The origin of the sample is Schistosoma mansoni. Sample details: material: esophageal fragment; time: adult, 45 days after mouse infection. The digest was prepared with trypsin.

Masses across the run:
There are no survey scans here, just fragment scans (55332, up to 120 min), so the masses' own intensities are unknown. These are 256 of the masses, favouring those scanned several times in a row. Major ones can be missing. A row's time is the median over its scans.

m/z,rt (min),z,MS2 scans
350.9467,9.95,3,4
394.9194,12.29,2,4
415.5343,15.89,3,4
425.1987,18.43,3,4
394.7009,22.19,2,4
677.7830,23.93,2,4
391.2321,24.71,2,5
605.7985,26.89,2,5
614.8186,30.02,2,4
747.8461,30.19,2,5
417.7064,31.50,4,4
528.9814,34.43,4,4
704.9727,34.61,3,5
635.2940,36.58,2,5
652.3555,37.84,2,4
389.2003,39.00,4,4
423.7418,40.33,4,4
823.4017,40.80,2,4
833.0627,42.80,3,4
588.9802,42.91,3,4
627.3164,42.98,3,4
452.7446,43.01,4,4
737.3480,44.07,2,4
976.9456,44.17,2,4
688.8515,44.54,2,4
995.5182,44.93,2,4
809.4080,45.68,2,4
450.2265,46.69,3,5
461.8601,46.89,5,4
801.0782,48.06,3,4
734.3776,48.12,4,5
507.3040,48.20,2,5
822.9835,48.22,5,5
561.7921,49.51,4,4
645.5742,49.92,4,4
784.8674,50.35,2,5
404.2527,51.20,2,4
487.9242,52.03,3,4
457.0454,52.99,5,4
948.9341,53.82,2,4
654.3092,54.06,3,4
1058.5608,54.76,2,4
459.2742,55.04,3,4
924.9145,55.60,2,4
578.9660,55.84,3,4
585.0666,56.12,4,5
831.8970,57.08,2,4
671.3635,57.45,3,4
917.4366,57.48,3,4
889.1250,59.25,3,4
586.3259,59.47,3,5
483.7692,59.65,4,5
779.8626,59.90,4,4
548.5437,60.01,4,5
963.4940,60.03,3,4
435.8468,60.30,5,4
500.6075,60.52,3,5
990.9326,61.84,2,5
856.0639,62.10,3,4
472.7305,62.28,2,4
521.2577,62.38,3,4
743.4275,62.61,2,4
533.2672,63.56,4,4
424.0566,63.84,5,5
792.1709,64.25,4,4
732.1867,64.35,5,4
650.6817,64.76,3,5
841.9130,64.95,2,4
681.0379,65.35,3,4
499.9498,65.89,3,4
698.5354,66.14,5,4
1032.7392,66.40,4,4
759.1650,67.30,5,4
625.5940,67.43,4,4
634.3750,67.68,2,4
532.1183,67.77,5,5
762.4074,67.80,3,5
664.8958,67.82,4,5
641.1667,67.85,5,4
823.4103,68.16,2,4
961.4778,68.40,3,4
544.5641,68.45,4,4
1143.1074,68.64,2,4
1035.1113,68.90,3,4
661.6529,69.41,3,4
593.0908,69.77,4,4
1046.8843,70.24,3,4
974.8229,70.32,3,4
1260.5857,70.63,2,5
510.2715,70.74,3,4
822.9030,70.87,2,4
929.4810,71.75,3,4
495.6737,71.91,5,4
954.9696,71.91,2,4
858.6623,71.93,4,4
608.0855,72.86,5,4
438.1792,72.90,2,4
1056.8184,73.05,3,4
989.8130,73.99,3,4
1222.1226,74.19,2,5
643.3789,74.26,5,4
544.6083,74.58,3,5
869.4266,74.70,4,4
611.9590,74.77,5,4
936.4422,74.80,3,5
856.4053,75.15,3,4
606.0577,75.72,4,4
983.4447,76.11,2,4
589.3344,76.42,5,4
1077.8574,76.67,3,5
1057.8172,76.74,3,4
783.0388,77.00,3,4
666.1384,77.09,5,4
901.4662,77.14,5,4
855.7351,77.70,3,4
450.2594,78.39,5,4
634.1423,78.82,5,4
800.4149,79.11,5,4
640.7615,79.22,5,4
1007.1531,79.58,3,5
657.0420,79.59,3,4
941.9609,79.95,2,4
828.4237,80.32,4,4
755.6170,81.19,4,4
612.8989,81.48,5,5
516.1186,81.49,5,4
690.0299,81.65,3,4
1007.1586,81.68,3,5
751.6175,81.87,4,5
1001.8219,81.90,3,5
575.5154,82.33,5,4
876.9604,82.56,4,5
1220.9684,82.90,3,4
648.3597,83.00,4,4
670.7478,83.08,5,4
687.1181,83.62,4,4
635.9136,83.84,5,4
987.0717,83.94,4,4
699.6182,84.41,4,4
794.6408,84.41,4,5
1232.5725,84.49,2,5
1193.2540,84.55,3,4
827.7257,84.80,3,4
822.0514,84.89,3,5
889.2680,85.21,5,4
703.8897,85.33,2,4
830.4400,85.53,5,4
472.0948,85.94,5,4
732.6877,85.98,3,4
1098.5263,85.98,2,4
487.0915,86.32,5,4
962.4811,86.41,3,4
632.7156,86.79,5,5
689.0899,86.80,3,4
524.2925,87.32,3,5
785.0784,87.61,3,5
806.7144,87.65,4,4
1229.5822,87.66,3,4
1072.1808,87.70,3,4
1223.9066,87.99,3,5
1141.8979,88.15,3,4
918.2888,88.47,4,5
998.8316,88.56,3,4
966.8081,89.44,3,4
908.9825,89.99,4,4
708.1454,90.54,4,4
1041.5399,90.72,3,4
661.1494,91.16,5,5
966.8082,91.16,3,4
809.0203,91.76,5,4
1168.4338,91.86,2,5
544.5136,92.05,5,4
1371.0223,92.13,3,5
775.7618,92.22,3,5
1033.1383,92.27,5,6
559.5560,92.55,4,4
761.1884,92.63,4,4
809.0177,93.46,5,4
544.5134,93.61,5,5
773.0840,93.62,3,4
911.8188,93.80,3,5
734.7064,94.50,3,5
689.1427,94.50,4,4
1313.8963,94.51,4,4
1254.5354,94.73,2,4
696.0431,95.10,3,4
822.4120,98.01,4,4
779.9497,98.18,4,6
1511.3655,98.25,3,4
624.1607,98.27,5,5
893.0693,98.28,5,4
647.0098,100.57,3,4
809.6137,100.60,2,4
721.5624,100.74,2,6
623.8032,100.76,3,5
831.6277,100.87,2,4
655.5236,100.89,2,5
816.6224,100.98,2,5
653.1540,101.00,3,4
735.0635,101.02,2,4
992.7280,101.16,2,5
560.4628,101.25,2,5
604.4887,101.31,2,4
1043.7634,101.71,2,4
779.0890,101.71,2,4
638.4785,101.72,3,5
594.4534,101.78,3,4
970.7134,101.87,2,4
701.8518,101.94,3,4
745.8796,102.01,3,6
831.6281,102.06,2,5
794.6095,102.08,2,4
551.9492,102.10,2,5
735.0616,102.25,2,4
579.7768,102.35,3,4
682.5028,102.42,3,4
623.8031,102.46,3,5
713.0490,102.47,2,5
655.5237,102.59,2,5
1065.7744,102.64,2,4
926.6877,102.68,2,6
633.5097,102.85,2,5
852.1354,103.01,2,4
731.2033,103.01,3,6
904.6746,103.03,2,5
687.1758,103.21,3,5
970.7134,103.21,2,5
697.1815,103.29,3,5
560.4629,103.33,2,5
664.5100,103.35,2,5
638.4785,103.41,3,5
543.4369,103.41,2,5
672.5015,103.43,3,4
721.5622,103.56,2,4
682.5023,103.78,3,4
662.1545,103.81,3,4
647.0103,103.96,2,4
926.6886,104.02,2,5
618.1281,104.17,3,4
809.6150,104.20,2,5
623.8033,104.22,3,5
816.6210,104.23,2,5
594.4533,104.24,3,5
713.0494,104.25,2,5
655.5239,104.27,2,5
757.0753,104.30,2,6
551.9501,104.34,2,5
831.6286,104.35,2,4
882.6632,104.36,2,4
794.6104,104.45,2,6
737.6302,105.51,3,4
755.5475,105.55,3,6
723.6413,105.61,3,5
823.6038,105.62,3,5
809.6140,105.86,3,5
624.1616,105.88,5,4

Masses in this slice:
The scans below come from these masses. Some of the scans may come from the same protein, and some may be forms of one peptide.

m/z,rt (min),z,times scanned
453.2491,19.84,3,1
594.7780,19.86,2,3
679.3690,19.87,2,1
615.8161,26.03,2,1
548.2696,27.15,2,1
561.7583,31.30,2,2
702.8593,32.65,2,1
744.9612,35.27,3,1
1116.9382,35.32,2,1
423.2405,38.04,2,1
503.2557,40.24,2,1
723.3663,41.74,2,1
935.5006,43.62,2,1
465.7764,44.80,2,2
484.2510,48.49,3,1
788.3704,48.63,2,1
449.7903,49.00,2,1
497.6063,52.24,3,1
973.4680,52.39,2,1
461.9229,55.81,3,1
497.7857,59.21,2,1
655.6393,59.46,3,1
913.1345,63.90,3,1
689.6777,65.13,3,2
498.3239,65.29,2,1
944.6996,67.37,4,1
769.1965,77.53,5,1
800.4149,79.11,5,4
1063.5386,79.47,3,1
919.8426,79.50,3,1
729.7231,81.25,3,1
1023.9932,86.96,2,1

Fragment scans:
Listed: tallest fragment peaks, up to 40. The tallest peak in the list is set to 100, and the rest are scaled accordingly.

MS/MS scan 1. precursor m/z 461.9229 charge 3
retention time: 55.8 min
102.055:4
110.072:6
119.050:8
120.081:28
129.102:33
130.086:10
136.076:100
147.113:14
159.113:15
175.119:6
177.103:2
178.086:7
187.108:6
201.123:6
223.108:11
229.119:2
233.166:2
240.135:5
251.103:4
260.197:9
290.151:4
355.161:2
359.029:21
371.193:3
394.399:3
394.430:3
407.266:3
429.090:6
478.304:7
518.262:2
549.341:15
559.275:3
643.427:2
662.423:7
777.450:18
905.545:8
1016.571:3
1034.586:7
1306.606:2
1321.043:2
Interpreted peaks: 147.113 -> y1, 260.197 -> y2, 407.266 -> y3, 478.304 -> y4, 549.341 -> y5, 662.423 -> y6, 777.450 -> y7, 905.545 -> y8, 1034.586 -> y9, 251.103 -> b2, 129.102 -> y1-H2O, 130.086 -> y1-NH3, 1016.571 -> y9-H2O, 223.108 -> a2, 159.113 -> int. SV-CO, 187.108 -> int. SV, 201.123 -> int. VE-CO, 229.119 -> int. VE, 290.151 -> int. AAF, 371.193 -> int. DIAA, 102.055 -> E immonium, 120.081 -> F immonium, 136.076 -> Y immonium
Top candidate: YSVEKDIAAFIK 99%

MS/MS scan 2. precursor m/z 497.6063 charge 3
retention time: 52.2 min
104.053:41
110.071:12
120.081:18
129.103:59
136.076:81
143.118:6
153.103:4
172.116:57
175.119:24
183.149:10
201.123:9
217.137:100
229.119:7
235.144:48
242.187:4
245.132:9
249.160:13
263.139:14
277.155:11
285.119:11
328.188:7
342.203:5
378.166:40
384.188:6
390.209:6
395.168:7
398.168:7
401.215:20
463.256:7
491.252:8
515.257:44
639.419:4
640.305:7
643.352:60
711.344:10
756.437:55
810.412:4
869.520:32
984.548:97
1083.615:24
Interpreted peaks: 175.119 -> y1, 401.215 -> y3, 515.257 -> y4, 643.352 -> y5, 756.437 -> y6, 869.520 -> y7, 984.548 -> y8, 1083.615 -> y9, 245.132 -> b2, 384.188 -> y3-NH3, 217.137 -> a2, 201.123 -> int. DL-CO, 229.119 -> int. DL, 235.144 -> int. YV-CO, 242.187 -> int. LK, 249.160 -> int. IY-CO, 263.139 -> int. YV, 277.155 -> int. IY, 328.188 -> int. VDL, 342.203 -> int. DLL, 378.166 -> int. YVD, 491.252 -> int. IYVD, 104.053 -> M immonium, 136.076 -> Y immonium
Top candidate: MIYVDLLKNPER 99%

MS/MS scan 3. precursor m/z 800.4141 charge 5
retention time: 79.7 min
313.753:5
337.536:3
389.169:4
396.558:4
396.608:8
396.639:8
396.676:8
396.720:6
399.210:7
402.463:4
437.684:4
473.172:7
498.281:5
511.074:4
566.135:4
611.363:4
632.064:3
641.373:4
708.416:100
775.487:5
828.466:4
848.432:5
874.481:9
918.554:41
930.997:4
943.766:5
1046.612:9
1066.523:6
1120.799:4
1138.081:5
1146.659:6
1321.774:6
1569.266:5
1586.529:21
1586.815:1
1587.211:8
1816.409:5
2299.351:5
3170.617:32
Interpreted peaks: 399.210 -> y3, 498.281 -> y4, 611.363 -> y5, 708.416 -> y6, 918.554 -> y8, 1046.612 -> y9, 1321.774 -> y11, 828.466 -> b15^2+
Top candidate: RRPWPLIFGTGFGLGM[Oxidation]GISNC[Carbamidomethyl]NNDFKQPLPLVSHR 90%

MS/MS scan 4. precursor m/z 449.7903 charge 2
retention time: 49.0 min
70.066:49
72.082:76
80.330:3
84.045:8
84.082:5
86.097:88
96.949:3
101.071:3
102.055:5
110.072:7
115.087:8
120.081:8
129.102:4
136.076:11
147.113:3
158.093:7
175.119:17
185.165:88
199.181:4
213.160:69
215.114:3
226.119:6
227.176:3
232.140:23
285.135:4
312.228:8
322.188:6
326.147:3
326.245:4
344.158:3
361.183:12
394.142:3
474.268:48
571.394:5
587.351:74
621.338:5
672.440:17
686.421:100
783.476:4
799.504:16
Interpreted peaks: 175.119 -> y1, 232.140 -> y2, 361.183 -> y3, 474.268 -> y4, 587.351 -> y5, 686.421 -> y6, 799.504 -> y7, 213.160 -> b2, 312.228 -> b3, 158.093 -> y1-NH3, 215.114 -> y2-NH3, 344.158 -> y3-NH3, 185.165 -> a2, 199.181 -> int. LL-CO, 227.176 -> int. LL, 326.245 -> int. LVL, 72.082 -> V immonium, 84.045 -> E-H2O immonium, 86.097 -> L/I immonium, 102.055 -> E immonium
Top candidate: VLVLLEGR 99%

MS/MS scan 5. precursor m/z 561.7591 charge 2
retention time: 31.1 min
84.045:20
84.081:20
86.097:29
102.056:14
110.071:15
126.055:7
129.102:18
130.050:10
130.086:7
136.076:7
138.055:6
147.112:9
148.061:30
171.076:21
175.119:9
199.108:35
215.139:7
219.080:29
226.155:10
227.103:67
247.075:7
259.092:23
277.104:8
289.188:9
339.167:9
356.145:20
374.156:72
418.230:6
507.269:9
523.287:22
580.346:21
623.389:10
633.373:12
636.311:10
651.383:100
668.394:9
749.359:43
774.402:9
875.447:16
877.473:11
Interpreted peaks: 147.112 -> y1, 289.188 -> y3, 418.230 -> y4, 774.402 -> y7, 875.447 -> y8, 247.075 -> b2, 129.102 -> y1-H2O, 130.086 -> y1-NH3, 219.080 -> a2, 84.045 -> E-H2O immonium, 84.081 -> K-NH3 immonium, 102.056 -> E immonium
Top candidate: DMTEQVEAAK at M+1 80%; alternatively something else 20%

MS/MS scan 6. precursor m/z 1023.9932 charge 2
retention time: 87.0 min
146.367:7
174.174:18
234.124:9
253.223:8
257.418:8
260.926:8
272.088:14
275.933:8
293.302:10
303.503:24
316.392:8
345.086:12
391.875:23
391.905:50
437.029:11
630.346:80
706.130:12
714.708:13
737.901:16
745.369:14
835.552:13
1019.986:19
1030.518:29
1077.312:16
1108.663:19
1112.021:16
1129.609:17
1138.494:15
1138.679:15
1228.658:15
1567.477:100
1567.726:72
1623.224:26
Interpreted peaks: 630.346 -> y6, 745.369 -> y7, 1030.518 -> y9, 1129.609 -> y10, 1228.658 -> y11, 345.086 -> b3-H2O
Top candidate: DC[Carbamidomethyl]SLDDIVVWVDPLDGTK 90%

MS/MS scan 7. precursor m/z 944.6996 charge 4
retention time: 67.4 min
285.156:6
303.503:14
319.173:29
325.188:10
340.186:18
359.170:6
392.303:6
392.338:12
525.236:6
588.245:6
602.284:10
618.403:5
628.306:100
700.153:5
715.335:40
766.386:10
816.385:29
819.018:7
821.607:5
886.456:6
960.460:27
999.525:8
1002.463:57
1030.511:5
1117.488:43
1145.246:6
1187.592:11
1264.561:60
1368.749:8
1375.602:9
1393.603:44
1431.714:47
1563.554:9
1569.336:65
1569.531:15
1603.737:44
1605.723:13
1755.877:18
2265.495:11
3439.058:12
Interpreted peaks: 340.186 -> y6^2+, 766.386 -> y7, 960.460 -> y9, 1187.592 -> y12, 1431.714 -> y14, 1755.877 -> y17, 588.245 -> b7-H2O
Top candidate: MATSSGAIMMNDC[Carbamidomethyl]SVHTLIPNIPFGGIGHSGIGNYR 60%; alternatively something else 40%

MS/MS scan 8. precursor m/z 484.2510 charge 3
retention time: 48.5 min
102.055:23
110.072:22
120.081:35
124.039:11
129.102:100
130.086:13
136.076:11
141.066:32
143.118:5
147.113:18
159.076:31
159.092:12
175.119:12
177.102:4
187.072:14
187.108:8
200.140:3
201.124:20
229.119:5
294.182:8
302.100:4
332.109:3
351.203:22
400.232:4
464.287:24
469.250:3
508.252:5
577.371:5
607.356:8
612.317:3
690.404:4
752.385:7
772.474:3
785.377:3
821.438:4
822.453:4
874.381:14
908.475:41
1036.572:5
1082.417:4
Interpreted peaks: 147.113 -> y1, 294.182 -> y2, 351.203 -> y3, 464.287 -> y4, 577.371 -> y5, 821.438 -> y7, 908.475 -> y8, 1036.572 -> y9, 187.072 -> b2, 302.100 -> b3, 874.381 -> b8, 129.102 -> y1-H2O, 130.086 -> y1-NH3, 159.076 -> a2, 201.124 -> int. DL-CO, 229.119 -> int. DL, 332.109 -> int. SED, 102.055 -> E immonium, 120.081 -> F immonium
Top candidate: GEDLKSEDILGFK 99%

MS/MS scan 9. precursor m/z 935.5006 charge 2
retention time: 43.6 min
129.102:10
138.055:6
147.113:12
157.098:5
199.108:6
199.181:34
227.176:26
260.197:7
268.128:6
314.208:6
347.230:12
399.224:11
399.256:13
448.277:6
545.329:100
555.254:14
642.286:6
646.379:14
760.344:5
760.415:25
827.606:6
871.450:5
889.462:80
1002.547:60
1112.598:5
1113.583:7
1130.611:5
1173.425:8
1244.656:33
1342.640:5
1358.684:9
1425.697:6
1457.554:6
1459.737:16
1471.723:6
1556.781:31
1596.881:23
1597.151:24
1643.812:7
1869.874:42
Interpreted peaks: 147.113 -> y1, 260.197 -> y2, 347.230 -> y3, 448.277 -> y4, 545.329 -> y5, 646.379 -> y6, 760.415 -> y7, 889.462 -> y8, 1002.547 -> y9, 1130.611 -> y10, 1244.656 -> y11, 1358.684 -> y12, 1459.737 -> y13, 1556.781 -> y14, 1643.812 -> y15, 227.176 -> b2, 314.208 -> b3, 129.102 -> y1-H2O, 871.450 -> y8-H2O, 1112.598 -> y10-H2O, 1113.583 -> y10-NH3, 199.181 -> a2, 199.108 -> int. PT, 399.224 -> int. ISPT, 555.254 -> int. PTNNQ
Top candidate: LISPTNNQIENTPTSLK 99%

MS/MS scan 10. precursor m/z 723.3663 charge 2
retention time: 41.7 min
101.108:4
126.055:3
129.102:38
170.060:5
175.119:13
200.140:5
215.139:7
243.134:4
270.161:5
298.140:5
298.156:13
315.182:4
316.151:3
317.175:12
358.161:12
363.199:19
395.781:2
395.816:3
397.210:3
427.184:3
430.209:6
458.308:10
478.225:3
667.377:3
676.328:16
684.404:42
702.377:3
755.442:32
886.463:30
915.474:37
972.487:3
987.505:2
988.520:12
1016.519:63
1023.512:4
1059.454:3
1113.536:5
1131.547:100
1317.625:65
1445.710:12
Interpreted peaks: 175.119 -> y1, 458.308 -> y4, 684.404 -> y6, 755.442 -> y7, 915.474 -> y8, 1016.519 -> y9, 1131.547 -> y10, 1317.625 -> y11, 315.182 -> b2, 430.209 -> b3, 1059.454 -> b9, 667.377 -> y6-NH3, 1113.536 -> y10-H2O, 298.156 -> b2-NH3, 101.108 -> a1, 298.140 -> int. APE, 397.210 -> int. PEAV
Top candidate: KWDTC[Carbamidomethyl]APEAVLR 99%
Another precursor seems to contribute: IEDVTPIPTDSTR, 2+, precursor 722.37. Ions: 243.134 -> b2, 358.161 -> b3, 363.199 -> y3, 478.225 -> y4, 676.328 -> y6, 886.463 -> y8, 987.505 -> y9

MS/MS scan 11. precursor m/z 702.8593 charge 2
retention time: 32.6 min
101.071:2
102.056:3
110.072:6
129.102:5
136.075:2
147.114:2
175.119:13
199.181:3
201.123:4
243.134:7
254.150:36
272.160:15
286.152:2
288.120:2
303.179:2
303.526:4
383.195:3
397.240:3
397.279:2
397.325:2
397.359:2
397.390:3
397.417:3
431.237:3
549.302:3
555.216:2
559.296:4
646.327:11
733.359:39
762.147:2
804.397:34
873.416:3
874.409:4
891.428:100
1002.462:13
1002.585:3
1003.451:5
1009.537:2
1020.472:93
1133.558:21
Interpreted peaks: 175.119 -> y1, 303.179 -> y2, 431.237 -> y3, 559.296 -> y4, 646.327 -> y5, 733.359 -> y6, 804.397 -> y7, 891.428 -> y8, 1020.472 -> y9, 1133.558 -> y10, 272.160 -> b3, 286.152 -> y2-NH3, 873.416 -> y8-H2O, 874.409 -> y8-NH3, 1002.462 -> y9-H2O, 1003.451 -> y9-NH3, 254.150 -> b3-H2O, 201.123 -> int. SL, 243.134 -> int. LE, 288.120 -> int. ESA, 101.071 -> Q immonium, 102.056 -> E immonium
Top candidate: ASLLESASSQQQR 99%

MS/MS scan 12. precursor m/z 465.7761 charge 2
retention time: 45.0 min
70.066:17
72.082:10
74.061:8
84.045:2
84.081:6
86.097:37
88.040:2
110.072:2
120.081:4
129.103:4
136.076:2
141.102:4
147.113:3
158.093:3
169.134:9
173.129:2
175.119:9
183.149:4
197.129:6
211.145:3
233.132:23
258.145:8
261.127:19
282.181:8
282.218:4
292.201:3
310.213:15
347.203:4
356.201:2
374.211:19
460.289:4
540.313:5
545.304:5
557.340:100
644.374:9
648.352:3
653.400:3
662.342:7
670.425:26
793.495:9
Interpreted peaks: 175.119 -> y1, 347.203 -> y3, 460.289 -> y4, 557.340 -> y5, 670.425 -> y6, 261.127 -> b2, 374.211 -> b3, 158.093 -> y1-NH3, 540.313 -> y5-NH3, 653.400 -> y6-NH3, 197.129 -> b2-CH4SO, 310.213 -> b3-CH4SO, 356.201 -> b3-H2O, 233.132 -> a2, 183.149 -> int. LP-CO, 211.145 -> int. LP, 282.181 -> int. PLA, 70.066 -> P immonium, 74.061 -> T immonium, 86.097 -> L/I immonium
Top candidate: M[Oxidation]LLPLATR 99%

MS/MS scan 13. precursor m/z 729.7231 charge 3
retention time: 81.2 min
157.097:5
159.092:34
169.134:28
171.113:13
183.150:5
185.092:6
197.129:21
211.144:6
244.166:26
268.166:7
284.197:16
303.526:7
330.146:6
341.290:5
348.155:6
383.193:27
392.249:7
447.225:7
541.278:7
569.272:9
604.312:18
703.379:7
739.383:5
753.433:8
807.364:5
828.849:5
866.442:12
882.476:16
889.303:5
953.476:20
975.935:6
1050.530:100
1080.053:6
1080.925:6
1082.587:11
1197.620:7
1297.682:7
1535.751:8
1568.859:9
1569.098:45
Interpreted peaks: 244.166 -> y2, 604.312 -> y5, 703.379 -> y6, 866.442 -> y7, 953.476 -> y8, 1050.530 -> y9, 1535.751 -> y13, 171.113 -> b2, 284.197 -> b3, 157.097 -> int. PS-CO, 169.134 -> int. PV-CO, 183.150 -> int. LP-CO, 185.092 -> int. PS, 197.129 -> int. PV, 211.144 -> int. LP, 268.166 -> int. PVA, 330.146 -> int. PSY-H2O, 348.155 -> int. PSY, 383.193 -> int. PVAD, 447.225 -> int. PSYV, 569.272 -> int. PVADW, 159.092 -> W immonium
Top candidate: GILATPVADWLPSYVSC[Carbamidomethyl]LPK 90%

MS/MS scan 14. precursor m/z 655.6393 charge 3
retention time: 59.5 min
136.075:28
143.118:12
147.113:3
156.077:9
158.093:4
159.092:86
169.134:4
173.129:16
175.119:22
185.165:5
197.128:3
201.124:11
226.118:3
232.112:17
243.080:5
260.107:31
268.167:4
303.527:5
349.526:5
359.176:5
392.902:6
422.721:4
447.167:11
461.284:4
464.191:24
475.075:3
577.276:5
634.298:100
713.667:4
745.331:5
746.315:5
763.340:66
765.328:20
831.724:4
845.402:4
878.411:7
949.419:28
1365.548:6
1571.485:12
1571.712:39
Interpreted peaks: 175.119 -> y1, 464.191 -> y3, 577.276 -> y4, 634.298 -> y5, 763.340 -> y6, 949.419 -> y7, 1365.548 -> y10, 260.107 -> b2, 359.176 -> b3, 158.093 -> y1-NH3, 447.167 -> y3-NH3, 745.331 -> y6-H2O, 746.315 -> y6-NH3, 232.112 -> a2, 159.092 -> W immonium
Top candidate: VC[Carbamidomethyl]VIKDDWWEGIC[Carbamidomethyl]ER 99%

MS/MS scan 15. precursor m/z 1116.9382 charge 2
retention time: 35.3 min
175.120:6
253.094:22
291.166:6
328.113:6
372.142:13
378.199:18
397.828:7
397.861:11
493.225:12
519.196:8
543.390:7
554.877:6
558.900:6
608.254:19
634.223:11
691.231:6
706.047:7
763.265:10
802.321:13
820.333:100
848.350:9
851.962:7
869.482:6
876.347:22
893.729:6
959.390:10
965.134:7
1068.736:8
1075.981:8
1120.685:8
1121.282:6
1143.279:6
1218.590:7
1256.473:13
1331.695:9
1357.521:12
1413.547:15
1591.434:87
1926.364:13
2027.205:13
Interpreted peaks: 291.166 -> y3, 378.199 -> y4, 493.225 -> y5, 608.254 -> y6, 820.333 -> y8, 1256.473 -> y11, 1357.521 -> y12, 253.094 -> b2, 519.196 -> b4, 634.223 -> b5, 763.265 -> b6, 876.347 -> b7, 1413.547 -> b11, 802.321 -> y8-H2O, 372.142 -> b3-H2O, 959.390 -> b8-H2O, 848.350 -> a7, 328.113 -> int. PDD
Top candidate: HDHEDELTFC[Carbamidomethyl]EPDDDSSGK 99%

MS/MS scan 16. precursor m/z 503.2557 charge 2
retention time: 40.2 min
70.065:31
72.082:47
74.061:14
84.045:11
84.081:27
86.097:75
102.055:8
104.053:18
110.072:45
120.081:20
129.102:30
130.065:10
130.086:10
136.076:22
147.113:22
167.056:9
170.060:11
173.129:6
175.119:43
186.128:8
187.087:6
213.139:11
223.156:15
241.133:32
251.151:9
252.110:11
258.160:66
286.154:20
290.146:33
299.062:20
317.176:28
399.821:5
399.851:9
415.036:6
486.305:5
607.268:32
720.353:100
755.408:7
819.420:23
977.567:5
Interpreted peaks: 175.119 -> y1, 290.146 -> y2, 607.268 -> y5, 720.353 -> y6, 819.420 -> y7, 286.154 -> b2, 258.160 -> a2, 72.082 -> V immonium, 74.061 -> T immonium, 86.097 -> L/I immonium
Top candidate: WVITTDDR 99%

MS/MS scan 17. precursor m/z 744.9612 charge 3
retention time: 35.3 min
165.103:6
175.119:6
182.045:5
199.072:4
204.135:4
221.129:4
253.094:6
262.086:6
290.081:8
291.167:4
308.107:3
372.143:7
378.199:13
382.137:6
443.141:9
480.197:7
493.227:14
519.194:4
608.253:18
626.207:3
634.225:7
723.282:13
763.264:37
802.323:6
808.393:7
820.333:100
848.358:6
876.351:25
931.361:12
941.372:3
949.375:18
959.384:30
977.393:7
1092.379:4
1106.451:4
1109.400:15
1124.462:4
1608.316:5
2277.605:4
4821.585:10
Same neutral mass as scan 15, at another charge and at about the same time. Shared peaks include scan 15's b5, b6, b7, y3, y4, y5, y6 and y8.
Interpreted peaks: 204.135 -> y2, 291.167 -> y3, 378.199 -> y4, 493.227 -> y5, 608.253 -> y6, 723.282 -> y7, 820.333 -> y8, 949.375 -> y9, 1109.400 -> y10, 253.094 -> b2, 519.194 -> b4, 634.225 -> b5, 763.264 -> b6, 382.137 -> b6^2+, 876.351 -> b7, 977.393 -> b8, 1124.462 -> b9, 802.323 -> y8-H2O, 931.361 -> y9-H2O, 1092.379 -> y10-NH3, 372.143 -> b3-H2O, 959.384 -> b8-H2O, 480.197 -> b8-H2O^2+, 1106.451 -> b9-H2O, 848.358 -> a7, 262.086 -> int. C[Carbamidomethyl]E-CO, 290.081 -> int. C[Carbamidomethyl]E, 308.107 -> int. FC[Carbamidomethyl], 443.141 -> int. PDDD
Top candidate: HDHEDELTFC[Carbamidomethyl]EPDDDSSGK 99%

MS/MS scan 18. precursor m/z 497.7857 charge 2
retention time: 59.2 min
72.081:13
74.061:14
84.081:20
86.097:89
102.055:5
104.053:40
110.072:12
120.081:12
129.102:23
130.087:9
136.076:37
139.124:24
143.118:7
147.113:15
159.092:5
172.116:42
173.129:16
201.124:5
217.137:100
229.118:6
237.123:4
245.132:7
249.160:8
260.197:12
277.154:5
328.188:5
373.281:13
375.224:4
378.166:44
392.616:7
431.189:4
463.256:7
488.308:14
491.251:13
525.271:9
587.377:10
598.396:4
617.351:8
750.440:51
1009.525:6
Relative to scan 2, the neutral mass is about 496.24 Da lighter. Shared peaks include that scan's b2. Shifted by that mass: that scan's y5 to 147.113 (y1 here), y6 to 260.197 (y2 here), y7 to 373.281 (y3 here), y8 to 488.308 (y4 here), y9 to 587.377 (y5 here).
Interpreted peaks: 147.113 -> y1, 260.197 -> y2, 373.281 -> y3, 488.308 -> y4, 587.377 -> y5, 750.440 -> y6, 245.132 -> b2, 129.102 -> y1-H2O, 130.087 -> y1-NH3, 217.137 -> a2, 201.124 -> int. DL-CO, 229.118 -> int. DL, 249.160 -> int. IY-CO, 277.154 -> int. IY, 328.188 -> int. VDL, 378.166 -> int. YVD, 491.251 -> int. IYVD, 72.081 -> V immonium, 84.081 -> K-NH3 immonium, 86.097 -> L/I immonium, 104.053 -> M immonium, 136.076 -> Y immonium
Top candidate: MIYVDLLK 99%

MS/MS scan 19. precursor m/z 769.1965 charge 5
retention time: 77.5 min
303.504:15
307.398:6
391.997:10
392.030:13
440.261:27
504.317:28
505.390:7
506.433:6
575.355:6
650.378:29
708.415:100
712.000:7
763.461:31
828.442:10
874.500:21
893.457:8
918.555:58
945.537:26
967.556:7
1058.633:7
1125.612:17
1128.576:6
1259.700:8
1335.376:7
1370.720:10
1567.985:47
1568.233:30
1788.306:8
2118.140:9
Interpreted peaks: 708.415 -> y6, 918.555 -> y8, 650.378 -> b5, 763.461 -> b6, 967.556 -> b8, 1125.612 -> b10
Top candidate: RPWPLIFGTGFGLGM[Oxidation]GISNC[Carbamidomethyl]NNDFKQPLPLVSHR 60%; alternatively something else 40%

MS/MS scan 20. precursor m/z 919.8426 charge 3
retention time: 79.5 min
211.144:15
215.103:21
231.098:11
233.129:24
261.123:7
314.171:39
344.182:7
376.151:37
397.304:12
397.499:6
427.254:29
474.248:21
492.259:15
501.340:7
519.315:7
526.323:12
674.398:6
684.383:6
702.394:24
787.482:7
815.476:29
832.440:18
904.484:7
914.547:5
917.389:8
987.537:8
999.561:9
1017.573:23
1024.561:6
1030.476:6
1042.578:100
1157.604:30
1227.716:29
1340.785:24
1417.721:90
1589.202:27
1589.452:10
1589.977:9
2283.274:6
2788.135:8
Interpreted peaks: 501.340 -> y4, 832.440 -> y7, 1042.578 -> y9, 1157.604 -> y10, 1417.721 -> y12, 215.103 -> b2, 314.171 -> b3, 427.254 -> b4, 526.323 -> b5, 904.484 -> b9, 1017.573 -> b10, 1227.716 -> b12, 1340.785 -> b13, 1024.561 -> y9-H2O, 999.561 -> b10-H2O, 211.144 -> int. LP, 233.129 -> int. PY-CO, 261.123 -> int. PY, 376.151 -> int. PYD, 492.259 -> int. PGHSL
Top candidate: DVVLVPGHSLPLIPYDPLESDLLQK 99%

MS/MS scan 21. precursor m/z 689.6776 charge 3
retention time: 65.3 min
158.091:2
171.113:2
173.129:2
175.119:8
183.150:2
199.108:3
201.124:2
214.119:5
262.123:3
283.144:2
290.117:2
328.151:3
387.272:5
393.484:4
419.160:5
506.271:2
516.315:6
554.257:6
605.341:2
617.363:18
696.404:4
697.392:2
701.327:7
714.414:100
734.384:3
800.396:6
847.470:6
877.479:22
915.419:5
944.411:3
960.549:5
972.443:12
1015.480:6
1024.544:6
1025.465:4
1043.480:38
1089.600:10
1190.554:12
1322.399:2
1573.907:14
Interpreted peaks: 175.119 -> y1, 387.272 -> y3, 516.315 -> y4, 617.363 -> y5, 714.414 -> y6, 877.479 -> y7, 1024.544 -> y8, 201.124 -> b2, 554.257 -> b5, 701.327 -> b6, 800.396 -> b7, 915.419 -> b8, 972.443 -> b9, 1043.480 -> b10, 1190.554 -> b11, 158.091 -> y1-NH3, 696.404 -> y6-H2O, 697.392 -> y6-NH3, 1025.465 -> b10-H2O, 173.129 -> a2, 1015.480 -> a10, 171.113 -> int. PT-CO, 199.108 -> int. PT, 328.151 -> int. PTE
Top candidate: SLTHDFVDGAFYPTEVLR 99%

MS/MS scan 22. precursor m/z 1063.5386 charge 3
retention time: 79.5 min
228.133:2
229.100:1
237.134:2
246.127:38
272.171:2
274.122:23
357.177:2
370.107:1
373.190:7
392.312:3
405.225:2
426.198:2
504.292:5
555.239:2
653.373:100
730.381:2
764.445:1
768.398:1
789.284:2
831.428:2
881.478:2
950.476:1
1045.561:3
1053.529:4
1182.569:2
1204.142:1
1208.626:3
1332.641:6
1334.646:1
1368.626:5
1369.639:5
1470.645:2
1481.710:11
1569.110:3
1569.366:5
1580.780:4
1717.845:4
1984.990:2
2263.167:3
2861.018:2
Interpreted peaks: 272.171 -> y2, 653.373 -> y6, 768.398 -> y7, 881.478 -> y8, 1053.529 -> y10, 1182.569 -> y11, 1368.626 -> y13, 1481.710 -> y14, 1580.780 -> y15, 1717.845 -> y16, 1984.990 -> y19, 274.122 -> b2, 373.190 -> b3, 246.127 -> a2, 228.133 -> int. VQ, 237.134 -> int. HV, 357.177 -> int. LNE, 405.225 -> int. PGLH, 504.292 -> int. PGLHV, 1369.639 -> y13 iso1
Top candidate: C[Carbamidomethyl]IVQSLNEIFPGLHVIGEEGDLDPGNLPR 90%

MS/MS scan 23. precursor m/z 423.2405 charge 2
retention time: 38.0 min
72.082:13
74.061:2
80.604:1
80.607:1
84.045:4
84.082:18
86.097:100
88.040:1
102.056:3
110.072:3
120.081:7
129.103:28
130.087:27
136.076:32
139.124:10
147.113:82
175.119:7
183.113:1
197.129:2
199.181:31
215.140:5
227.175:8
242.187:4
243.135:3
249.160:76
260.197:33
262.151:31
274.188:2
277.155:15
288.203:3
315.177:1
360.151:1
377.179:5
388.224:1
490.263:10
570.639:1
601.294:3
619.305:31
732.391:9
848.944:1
Interpreted peaks: 175.119 -> y1, 262.151 -> y2, 377.179 -> y3, 490.263 -> y4, 619.305 -> y5, 732.391 -> y6, 227.175 -> b2, 360.151 -> y3-NH3, 601.294 -> y5-H2O, 199.181 -> a2, 84.045 -> E-H2O immonium, 86.097 -> L/I immonium, 88.040 -> D immonium, 102.056 -> E immonium
Top candidate: LLELDSR 99%

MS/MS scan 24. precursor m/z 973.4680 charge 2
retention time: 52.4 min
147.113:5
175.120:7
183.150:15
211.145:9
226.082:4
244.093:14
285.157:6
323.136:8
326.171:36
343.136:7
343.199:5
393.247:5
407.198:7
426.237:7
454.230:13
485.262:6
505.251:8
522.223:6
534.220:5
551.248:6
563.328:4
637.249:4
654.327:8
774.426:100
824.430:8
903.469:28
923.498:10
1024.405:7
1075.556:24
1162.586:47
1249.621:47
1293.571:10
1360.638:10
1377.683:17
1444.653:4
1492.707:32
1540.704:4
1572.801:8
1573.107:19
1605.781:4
Interpreted peaks: 175.120 -> y1, 563.328 -> y4, 774.426 -> y6, 903.469 -> y7, 1075.556 -> y9, 1162.586 -> y10, 1249.621 -> y11, 1377.683 -> y12, 1492.707 -> y13, 1605.781 -> y14, 244.093 -> b2, 454.230 -> b4, 1360.638 -> y12-NH3, 226.082 -> b2-H2O, 323.136 -> b3-H2O, 551.248 -> b5-H2O, 426.237 -> a4, 183.150 -> int. PL-CO, 211.145 -> int. PL, 326.171 -> int. PLD
Top candidate: ENPLDQSSTAEPNFQLR 99%

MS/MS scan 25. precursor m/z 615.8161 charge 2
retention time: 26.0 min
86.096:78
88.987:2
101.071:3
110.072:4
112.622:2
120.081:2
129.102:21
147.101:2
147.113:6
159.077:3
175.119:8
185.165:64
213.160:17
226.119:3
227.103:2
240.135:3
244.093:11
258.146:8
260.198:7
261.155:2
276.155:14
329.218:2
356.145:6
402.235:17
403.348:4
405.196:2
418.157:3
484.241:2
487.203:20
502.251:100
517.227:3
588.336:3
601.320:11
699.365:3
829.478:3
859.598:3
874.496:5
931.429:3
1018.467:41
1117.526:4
Interpreted peaks: 147.113 -> y1, 276.155 -> y2, 405.196 -> y3, 601.320 -> y5, 931.429 -> y8, 1018.467 -> y9, 1117.526 -> y10, 213.160 -> b2, 502.251 -> b5, 129.102 -> y1-H2O, 258.146 -> y2-H2O, 484.241 -> b5-H2O, 185.165 -> a2, 227.103 -> int. PE, 244.093 -> int. N[Deamidated]Q, 356.145 -> int. PEE, 418.157 -> int. SSN[Deamidated]Q, 86.096 -> L/I immonium, 101.071 -> Q immonium
Top candidate: IVSSN[Deamidated]QVPEEK 70%; alternatively IVSSNQ[Deamidated]VPEEK 30%
These differ only in where the modification sits.

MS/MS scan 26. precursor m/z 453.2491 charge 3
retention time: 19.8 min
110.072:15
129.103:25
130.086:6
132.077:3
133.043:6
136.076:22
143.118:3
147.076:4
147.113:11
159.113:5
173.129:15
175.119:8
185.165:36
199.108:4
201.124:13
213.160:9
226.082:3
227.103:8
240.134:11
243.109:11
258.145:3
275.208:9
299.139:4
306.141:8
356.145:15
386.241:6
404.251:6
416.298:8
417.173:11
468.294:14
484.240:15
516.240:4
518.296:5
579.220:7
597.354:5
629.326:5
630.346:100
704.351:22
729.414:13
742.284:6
Interpreted peaks: 147.113 -> y1, 275.208 -> y2, 404.251 -> y3, 630.346 -> y5, 729.414 -> y6, 213.160 -> b2, 629.326 -> b6, 129.103 -> y1-H2O, 130.086 -> y1-NH3, 386.241 -> y3-H2O, 258.145 -> y4-H2O^2+, 484.240 -> b5-NH3, 185.165 -> a2, 199.108 -> int. PE-CO, 227.103 -> int. PE, 243.109 -> int. NQ, 356.145 -> int. PEE, 417.173 -> int. SSNQ
Top candidate: IVSSNQVPEEKK 99%

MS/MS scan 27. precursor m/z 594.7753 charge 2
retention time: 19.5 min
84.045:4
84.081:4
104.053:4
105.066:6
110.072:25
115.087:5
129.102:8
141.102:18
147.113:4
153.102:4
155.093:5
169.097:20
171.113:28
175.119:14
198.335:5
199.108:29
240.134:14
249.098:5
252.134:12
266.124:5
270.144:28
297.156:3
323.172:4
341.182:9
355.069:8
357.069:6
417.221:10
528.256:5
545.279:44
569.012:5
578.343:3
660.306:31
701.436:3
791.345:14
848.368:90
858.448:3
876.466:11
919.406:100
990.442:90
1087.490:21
Interpreted peaks: 175.119 -> y1, 417.221 -> y4, 545.279 -> y5, 660.306 -> y6, 791.345 -> y7, 848.368 -> y8, 919.406 -> y9, 990.442 -> y10, 1087.490 -> y11, 199.108 -> b2, 270.144 -> b3, 341.182 -> b4, 528.256 -> y5-NH3, 252.134 -> b3-H2O, 323.172 -> b4-H2O, 171.113 -> a2, 141.102 -> int. PA-CO, 169.097 -> int. PA, 240.134 -> int. PAA, 297.156 -> int. PAAG, 84.045 -> Q-NH3 immonium, 104.053 -> M immonium
Top candidate: TPAAGMDQGGQR 99%

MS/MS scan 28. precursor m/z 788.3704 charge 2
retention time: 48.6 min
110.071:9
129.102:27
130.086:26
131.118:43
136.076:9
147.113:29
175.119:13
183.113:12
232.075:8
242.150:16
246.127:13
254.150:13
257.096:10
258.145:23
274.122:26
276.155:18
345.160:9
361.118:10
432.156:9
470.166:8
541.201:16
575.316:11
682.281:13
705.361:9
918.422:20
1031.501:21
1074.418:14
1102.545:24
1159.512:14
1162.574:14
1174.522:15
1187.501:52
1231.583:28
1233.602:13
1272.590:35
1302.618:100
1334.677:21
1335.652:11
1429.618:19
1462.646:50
Interpreted peaks: 147.113 -> y1, 276.155 -> y2, 918.422 -> y7, 1031.501 -> y8, 1102.545 -> y9, 1231.583 -> y10, 1302.618 -> y11, 1462.646 -> y12, 274.122 -> b2, 345.160 -> b3, 1187.501 -> b10, 1429.618 -> b12, 129.102 -> y1-H2O, 130.086 -> y1-NH3, 258.145 -> y2-H2O, 246.127 -> a2, 1159.512 -> a10, 232.075 -> int. C[Carbamidomethyl]A, 361.118 -> int. C[Carbamidomethyl]AE, 432.156 -> int. C[Carbamidomethyl]AEA, 136.076 -> Y immonium
Top candidate: IC[Carbamidomethyl]AEALETYNIEK plus a sodium ion in place of a proton (+21.982 Da), site not determined 90%

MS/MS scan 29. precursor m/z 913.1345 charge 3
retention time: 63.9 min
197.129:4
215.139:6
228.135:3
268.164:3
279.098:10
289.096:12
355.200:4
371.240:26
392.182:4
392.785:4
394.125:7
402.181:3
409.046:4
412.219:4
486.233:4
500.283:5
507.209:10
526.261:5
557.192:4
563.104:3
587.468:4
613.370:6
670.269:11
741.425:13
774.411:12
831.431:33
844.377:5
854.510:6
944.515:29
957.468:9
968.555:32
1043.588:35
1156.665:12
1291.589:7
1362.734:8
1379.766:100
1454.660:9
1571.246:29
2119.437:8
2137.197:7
Interpreted peaks: 371.240 -> y3, 500.283 -> y4, 613.370 -> y5, 741.425 -> y6, 854.510 -> y7, 968.555 -> y8, 1379.766 -> y12, 215.139 -> b2, 844.377 -> b8, 957.468 -> b9, 1362.734 -> y12-NH3, 197.129 -> b2-H2O, 228.135 -> int. NI, 289.096 -> int. C[Carbamidomethyl]Q, 402.181 -> int. IC[Carbamidomethyl]Q, 412.219 -> int. LPSN, 526.261 -> int. PSNLN
Top candidate: LTSDAQNNIC[Carbamidomethyl]QLPSNLNIQLEPVR 90%

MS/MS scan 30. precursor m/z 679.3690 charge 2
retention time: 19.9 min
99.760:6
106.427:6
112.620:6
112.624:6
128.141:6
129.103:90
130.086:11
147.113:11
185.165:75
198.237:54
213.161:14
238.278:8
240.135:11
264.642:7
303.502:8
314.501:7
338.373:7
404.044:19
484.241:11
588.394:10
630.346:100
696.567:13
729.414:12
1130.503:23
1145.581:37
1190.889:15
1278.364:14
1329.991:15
The same neutral mass as scan 26, at another charge and at about the same time. Shared peaks include that scan's b2, y1, y5 and y6.
Interpreted peaks: 147.113 -> y1, 630.346 -> y5, 729.414 -> y6, 1145.581 -> y10, 213.161 -> b2, 129.103 -> y1-H2O, 130.086 -> y1-NH3, 484.241 -> b5-NH3, 185.165 -> a2
Top candidate: IVSSNQVPEEKK 90%

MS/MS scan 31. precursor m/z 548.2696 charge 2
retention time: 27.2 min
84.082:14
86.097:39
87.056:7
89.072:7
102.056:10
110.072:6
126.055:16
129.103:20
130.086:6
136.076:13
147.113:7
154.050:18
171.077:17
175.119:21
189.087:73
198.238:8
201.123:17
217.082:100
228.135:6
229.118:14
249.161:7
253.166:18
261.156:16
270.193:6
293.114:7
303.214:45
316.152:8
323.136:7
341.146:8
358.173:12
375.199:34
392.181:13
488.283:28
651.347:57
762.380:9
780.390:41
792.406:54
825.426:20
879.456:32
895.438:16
Interpreted peaks: 147.113 -> y1, 261.156 -> y2, 375.199 -> y3, 488.283 -> y4, 651.347 -> y5, 780.390 -> y6, 879.456 -> y7, 217.082 -> b2, 316.152 -> b3, 129.103 -> y1-H2O, 130.086 -> y1-NH3, 358.173 -> y3-NH3, 762.380 -> y6-H2O, 189.087 -> a2, 201.123 -> int. EV-CO, 228.135 -> int. IN, 229.118 -> int. EV, 293.114 -> int. EY, 392.181 -> int. VEY, 84.082 -> K-NH3 immonium, 86.097 -> L/I immonium, 87.056 -> N immonium, 102.056 -> E immonium, 136.076 -> Y immonium
Top candidate: SEVEYINNK 99%

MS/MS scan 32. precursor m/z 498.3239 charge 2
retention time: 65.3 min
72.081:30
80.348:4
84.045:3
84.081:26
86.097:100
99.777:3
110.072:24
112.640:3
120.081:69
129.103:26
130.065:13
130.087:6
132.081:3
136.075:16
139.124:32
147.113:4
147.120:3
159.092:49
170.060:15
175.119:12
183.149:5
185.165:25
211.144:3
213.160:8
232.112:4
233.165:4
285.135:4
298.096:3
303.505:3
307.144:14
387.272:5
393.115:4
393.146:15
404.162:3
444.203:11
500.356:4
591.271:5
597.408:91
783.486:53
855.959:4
Interpreted peaks: 175.119 -> y1, 387.272 -> y3, 500.356 -> y4, 597.408 -> y5, 783.486 -> y6, 213.160 -> b2, 185.165 -> a2, 183.149 -> int. PI-CO, 211.144 -> int. PI, 72.081 -> V immonium, 86.097 -> L/I immonium, 159.092 -> W immonium
Top candidate: IVWPILVR 99%

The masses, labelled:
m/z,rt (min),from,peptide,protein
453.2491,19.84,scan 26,IVSSNQVPEEKK,MICOS complex subunit MIC10 (A0A146MHV0)
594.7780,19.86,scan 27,TPAAGMDQGGQR,Putative 40s ribosomal protein S10 (G4VIL3)
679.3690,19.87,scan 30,IVSSNQVPEEKK,MICOS complex subunit MIC10 (A0A146MHV0)
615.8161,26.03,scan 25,IVSSN[Deamidated]QVPEEK (site uncertain),MICOS complex subunit MIC10 (A0A146MHV0)
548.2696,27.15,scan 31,SEVEYINNK,Aldehyde dehydrogenase (A0A3Q0KTF3)
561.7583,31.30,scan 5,DMTEQVEAAK at M+1 (uncertain),"Dynamin-associated protein, putative (A0A3Q0KML6), if the peptide is right"
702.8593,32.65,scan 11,ASLLESASSQQQR,"Dynamin-associated protein, putative (A0A3Q0KML6)"
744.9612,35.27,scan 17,HDHEDELTFC[Carbamidomethyl]EPDDDSSGK,Putative endoplasmic reticulum oxidoreductin 1 (ERO1) (A0A3Q0KKU1)
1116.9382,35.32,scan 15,HDHEDELTFC[Carbamidomethyl]EPDDDSSGK,Putative endoplasmic reticulum oxidoreductin 1 (ERO1) (A0A3Q0KKU1)
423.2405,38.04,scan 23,LLELDSR,"Dynamin-associated protein, putative (A0A3Q0KML6)"
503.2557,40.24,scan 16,WVITTDDR,"Dynamin-associated protein, putative (A0A3Q0KML6)"
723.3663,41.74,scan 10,KWDTC[Carbamidomethyl]APEAVLR,"3'(2'),5'-bisphosphate nucleotidase 1 (G4V7H0)"
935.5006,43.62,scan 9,LISPTNNQIENTPTSLK,"Dynamin-associated protein, putative (A0A3Q0KML6)"
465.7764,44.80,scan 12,M[Oxidation]LLPLATR,Putative 40s ribosomal protein S10 (G4VIL3)
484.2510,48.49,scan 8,GEDLKSEDILGFK,MICOS complex subunit MIC10 (A0A146MHV0)
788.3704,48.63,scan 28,"IC[Carbamidomethyl]AEALETYNIEK, carrying a sodium ion in place of a proton (+21.982 Da) at an undetermined site",Dynein light chain (A0A3Q0KUT1)
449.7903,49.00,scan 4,VLVLLEGR,"3'(2'),5'-bisphosphate nucleotidase 1 (G4V7H0)"
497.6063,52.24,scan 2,MIYVDLLKNPER,Putative endoplasmic reticulum oxidoreductin 1 (ERO1) (A0A3Q0KKU1)
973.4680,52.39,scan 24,ENPLDQSSTAEPNFQLR,Putative endoplasmic reticulum oxidoreductin 1 (ERO1) (A0A3Q0KKU1)
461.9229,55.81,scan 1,YSVEKDIAAFIK,a variant or close relative of Dynein light chain (A0A3Q0KUT1)
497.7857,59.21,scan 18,MIYVDLLK,Putative endoplasmic reticulum oxidoreductin 1 (ERO1) (A0A3Q0KKU1)
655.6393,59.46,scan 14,VC[Carbamidomethyl]VIKDDWWEGIC[Carbamidomethyl]ER,"Dynamin-associated protein, putative (A0A3Q0KML6)"
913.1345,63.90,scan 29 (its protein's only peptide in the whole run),LTSDAQNNIC[Carbamidomethyl]QLPSNLNIQLEPVR,Large ribosomal subunit protein mL50 (A0A3Q0KBG4) (rests on one peptide)
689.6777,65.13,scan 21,SLTHDFVDGAFYPTEVLR,"3'(2'),5'-bisphosphate nucleotidase 1 (G4V7H0)"
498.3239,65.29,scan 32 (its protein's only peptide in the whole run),IVWPILVR,TBC1 domain family (G4VRQ0) (rests on one peptide)
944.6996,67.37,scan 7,MATSSGAIMMNDC[Carbamidomethyl]SVHTLIPNIPFGGIGHSGIGNYR (uncertain),"Aldehyde dehydrogenase (A0A3Q0KTF3), if the peptide is right"
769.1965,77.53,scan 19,RPWPLIFGTGFGLGM[Oxidation]GISNC[Carbamidomethyl]NNDFKQPLPLVSHR (uncertain),"MICOS complex subunit MIC10 (A0A146MHV0), if the peptide is right"
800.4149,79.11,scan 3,RRPWPLIFGTGFGLGM[Oxidation]GISNC[Carbamidomethyl]NNDFKQPLPLVSHR,MICOS complex subunit MIC10 (A0A146MHV0)
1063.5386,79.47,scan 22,C[Carbamidomethyl]IVQSLNEIFPGLHVIGEEGDLDPGNLPR,"3'(2'),5'-bisphosphate nucleotidase 1 (G4V7H0)"
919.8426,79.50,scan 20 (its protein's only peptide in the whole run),DVVLVPGHSLPLIPYDPLESDLLQK,CULT domain-containing protein (G4VA58) (rests on one peptide)
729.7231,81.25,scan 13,GILATPVADWLPSYVSC[Carbamidomethyl]LPK,"3'(2'),5'-bisphosphate nucleotidase 1 (G4V7H0)"
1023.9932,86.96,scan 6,DC[Carbamidomethyl]SLDDIVVWVDPLDGTK,"3'(2'),5'-bisphosphate nucleotidase 1 (G4V7H0)"

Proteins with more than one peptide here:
- Scans 1 and 28: 2 peptides of Dynein light chain (A0A3Q0KUT1) or of its close relatives.
- Scans 2, 15, 17, 18 and 24: 4 peptides of Putative endoplasmic reticulum oxidoreductin 1 (ERO1) (A0A3Q0KKU1). These scans cover residues 155-185 and 416-432 of its 473 residues.
- Scans 3, 8, 25, 26 and 30: 4 peptides of MICOS complex subunit MIC10 (c797_g1_i1, A0A146MHV0). These scans cover residues 2-14 and 43-89 of its 91 residues. Scan 19 may belong here too.
- Scans 4, 6, 10, 13, 21 and 22: 6 peptides of 3'(2'),5'-bisphosphate nucleotidase 1 (G4V7H0). These scans cover residues 54-82, 101-118, 213-230, 238-245, 258-269 and 296-315 of its 325 residues.
- Scans 9, 11, 14, 16 and 23: 5 peptides of Dynamin-associated protein, putative (A0A3Q0KML6). These scans cover residues 7-14, 389-408, 836-850 and 1021-1037 of its 1697 residues. Scan 5 may belong here too.
- Scans 12 and 27: 2 peptides of Putative 40s ribosomal protein S10 (G4VIL3). These scans cover residues 1-8 and 101-112 of its 159 residues.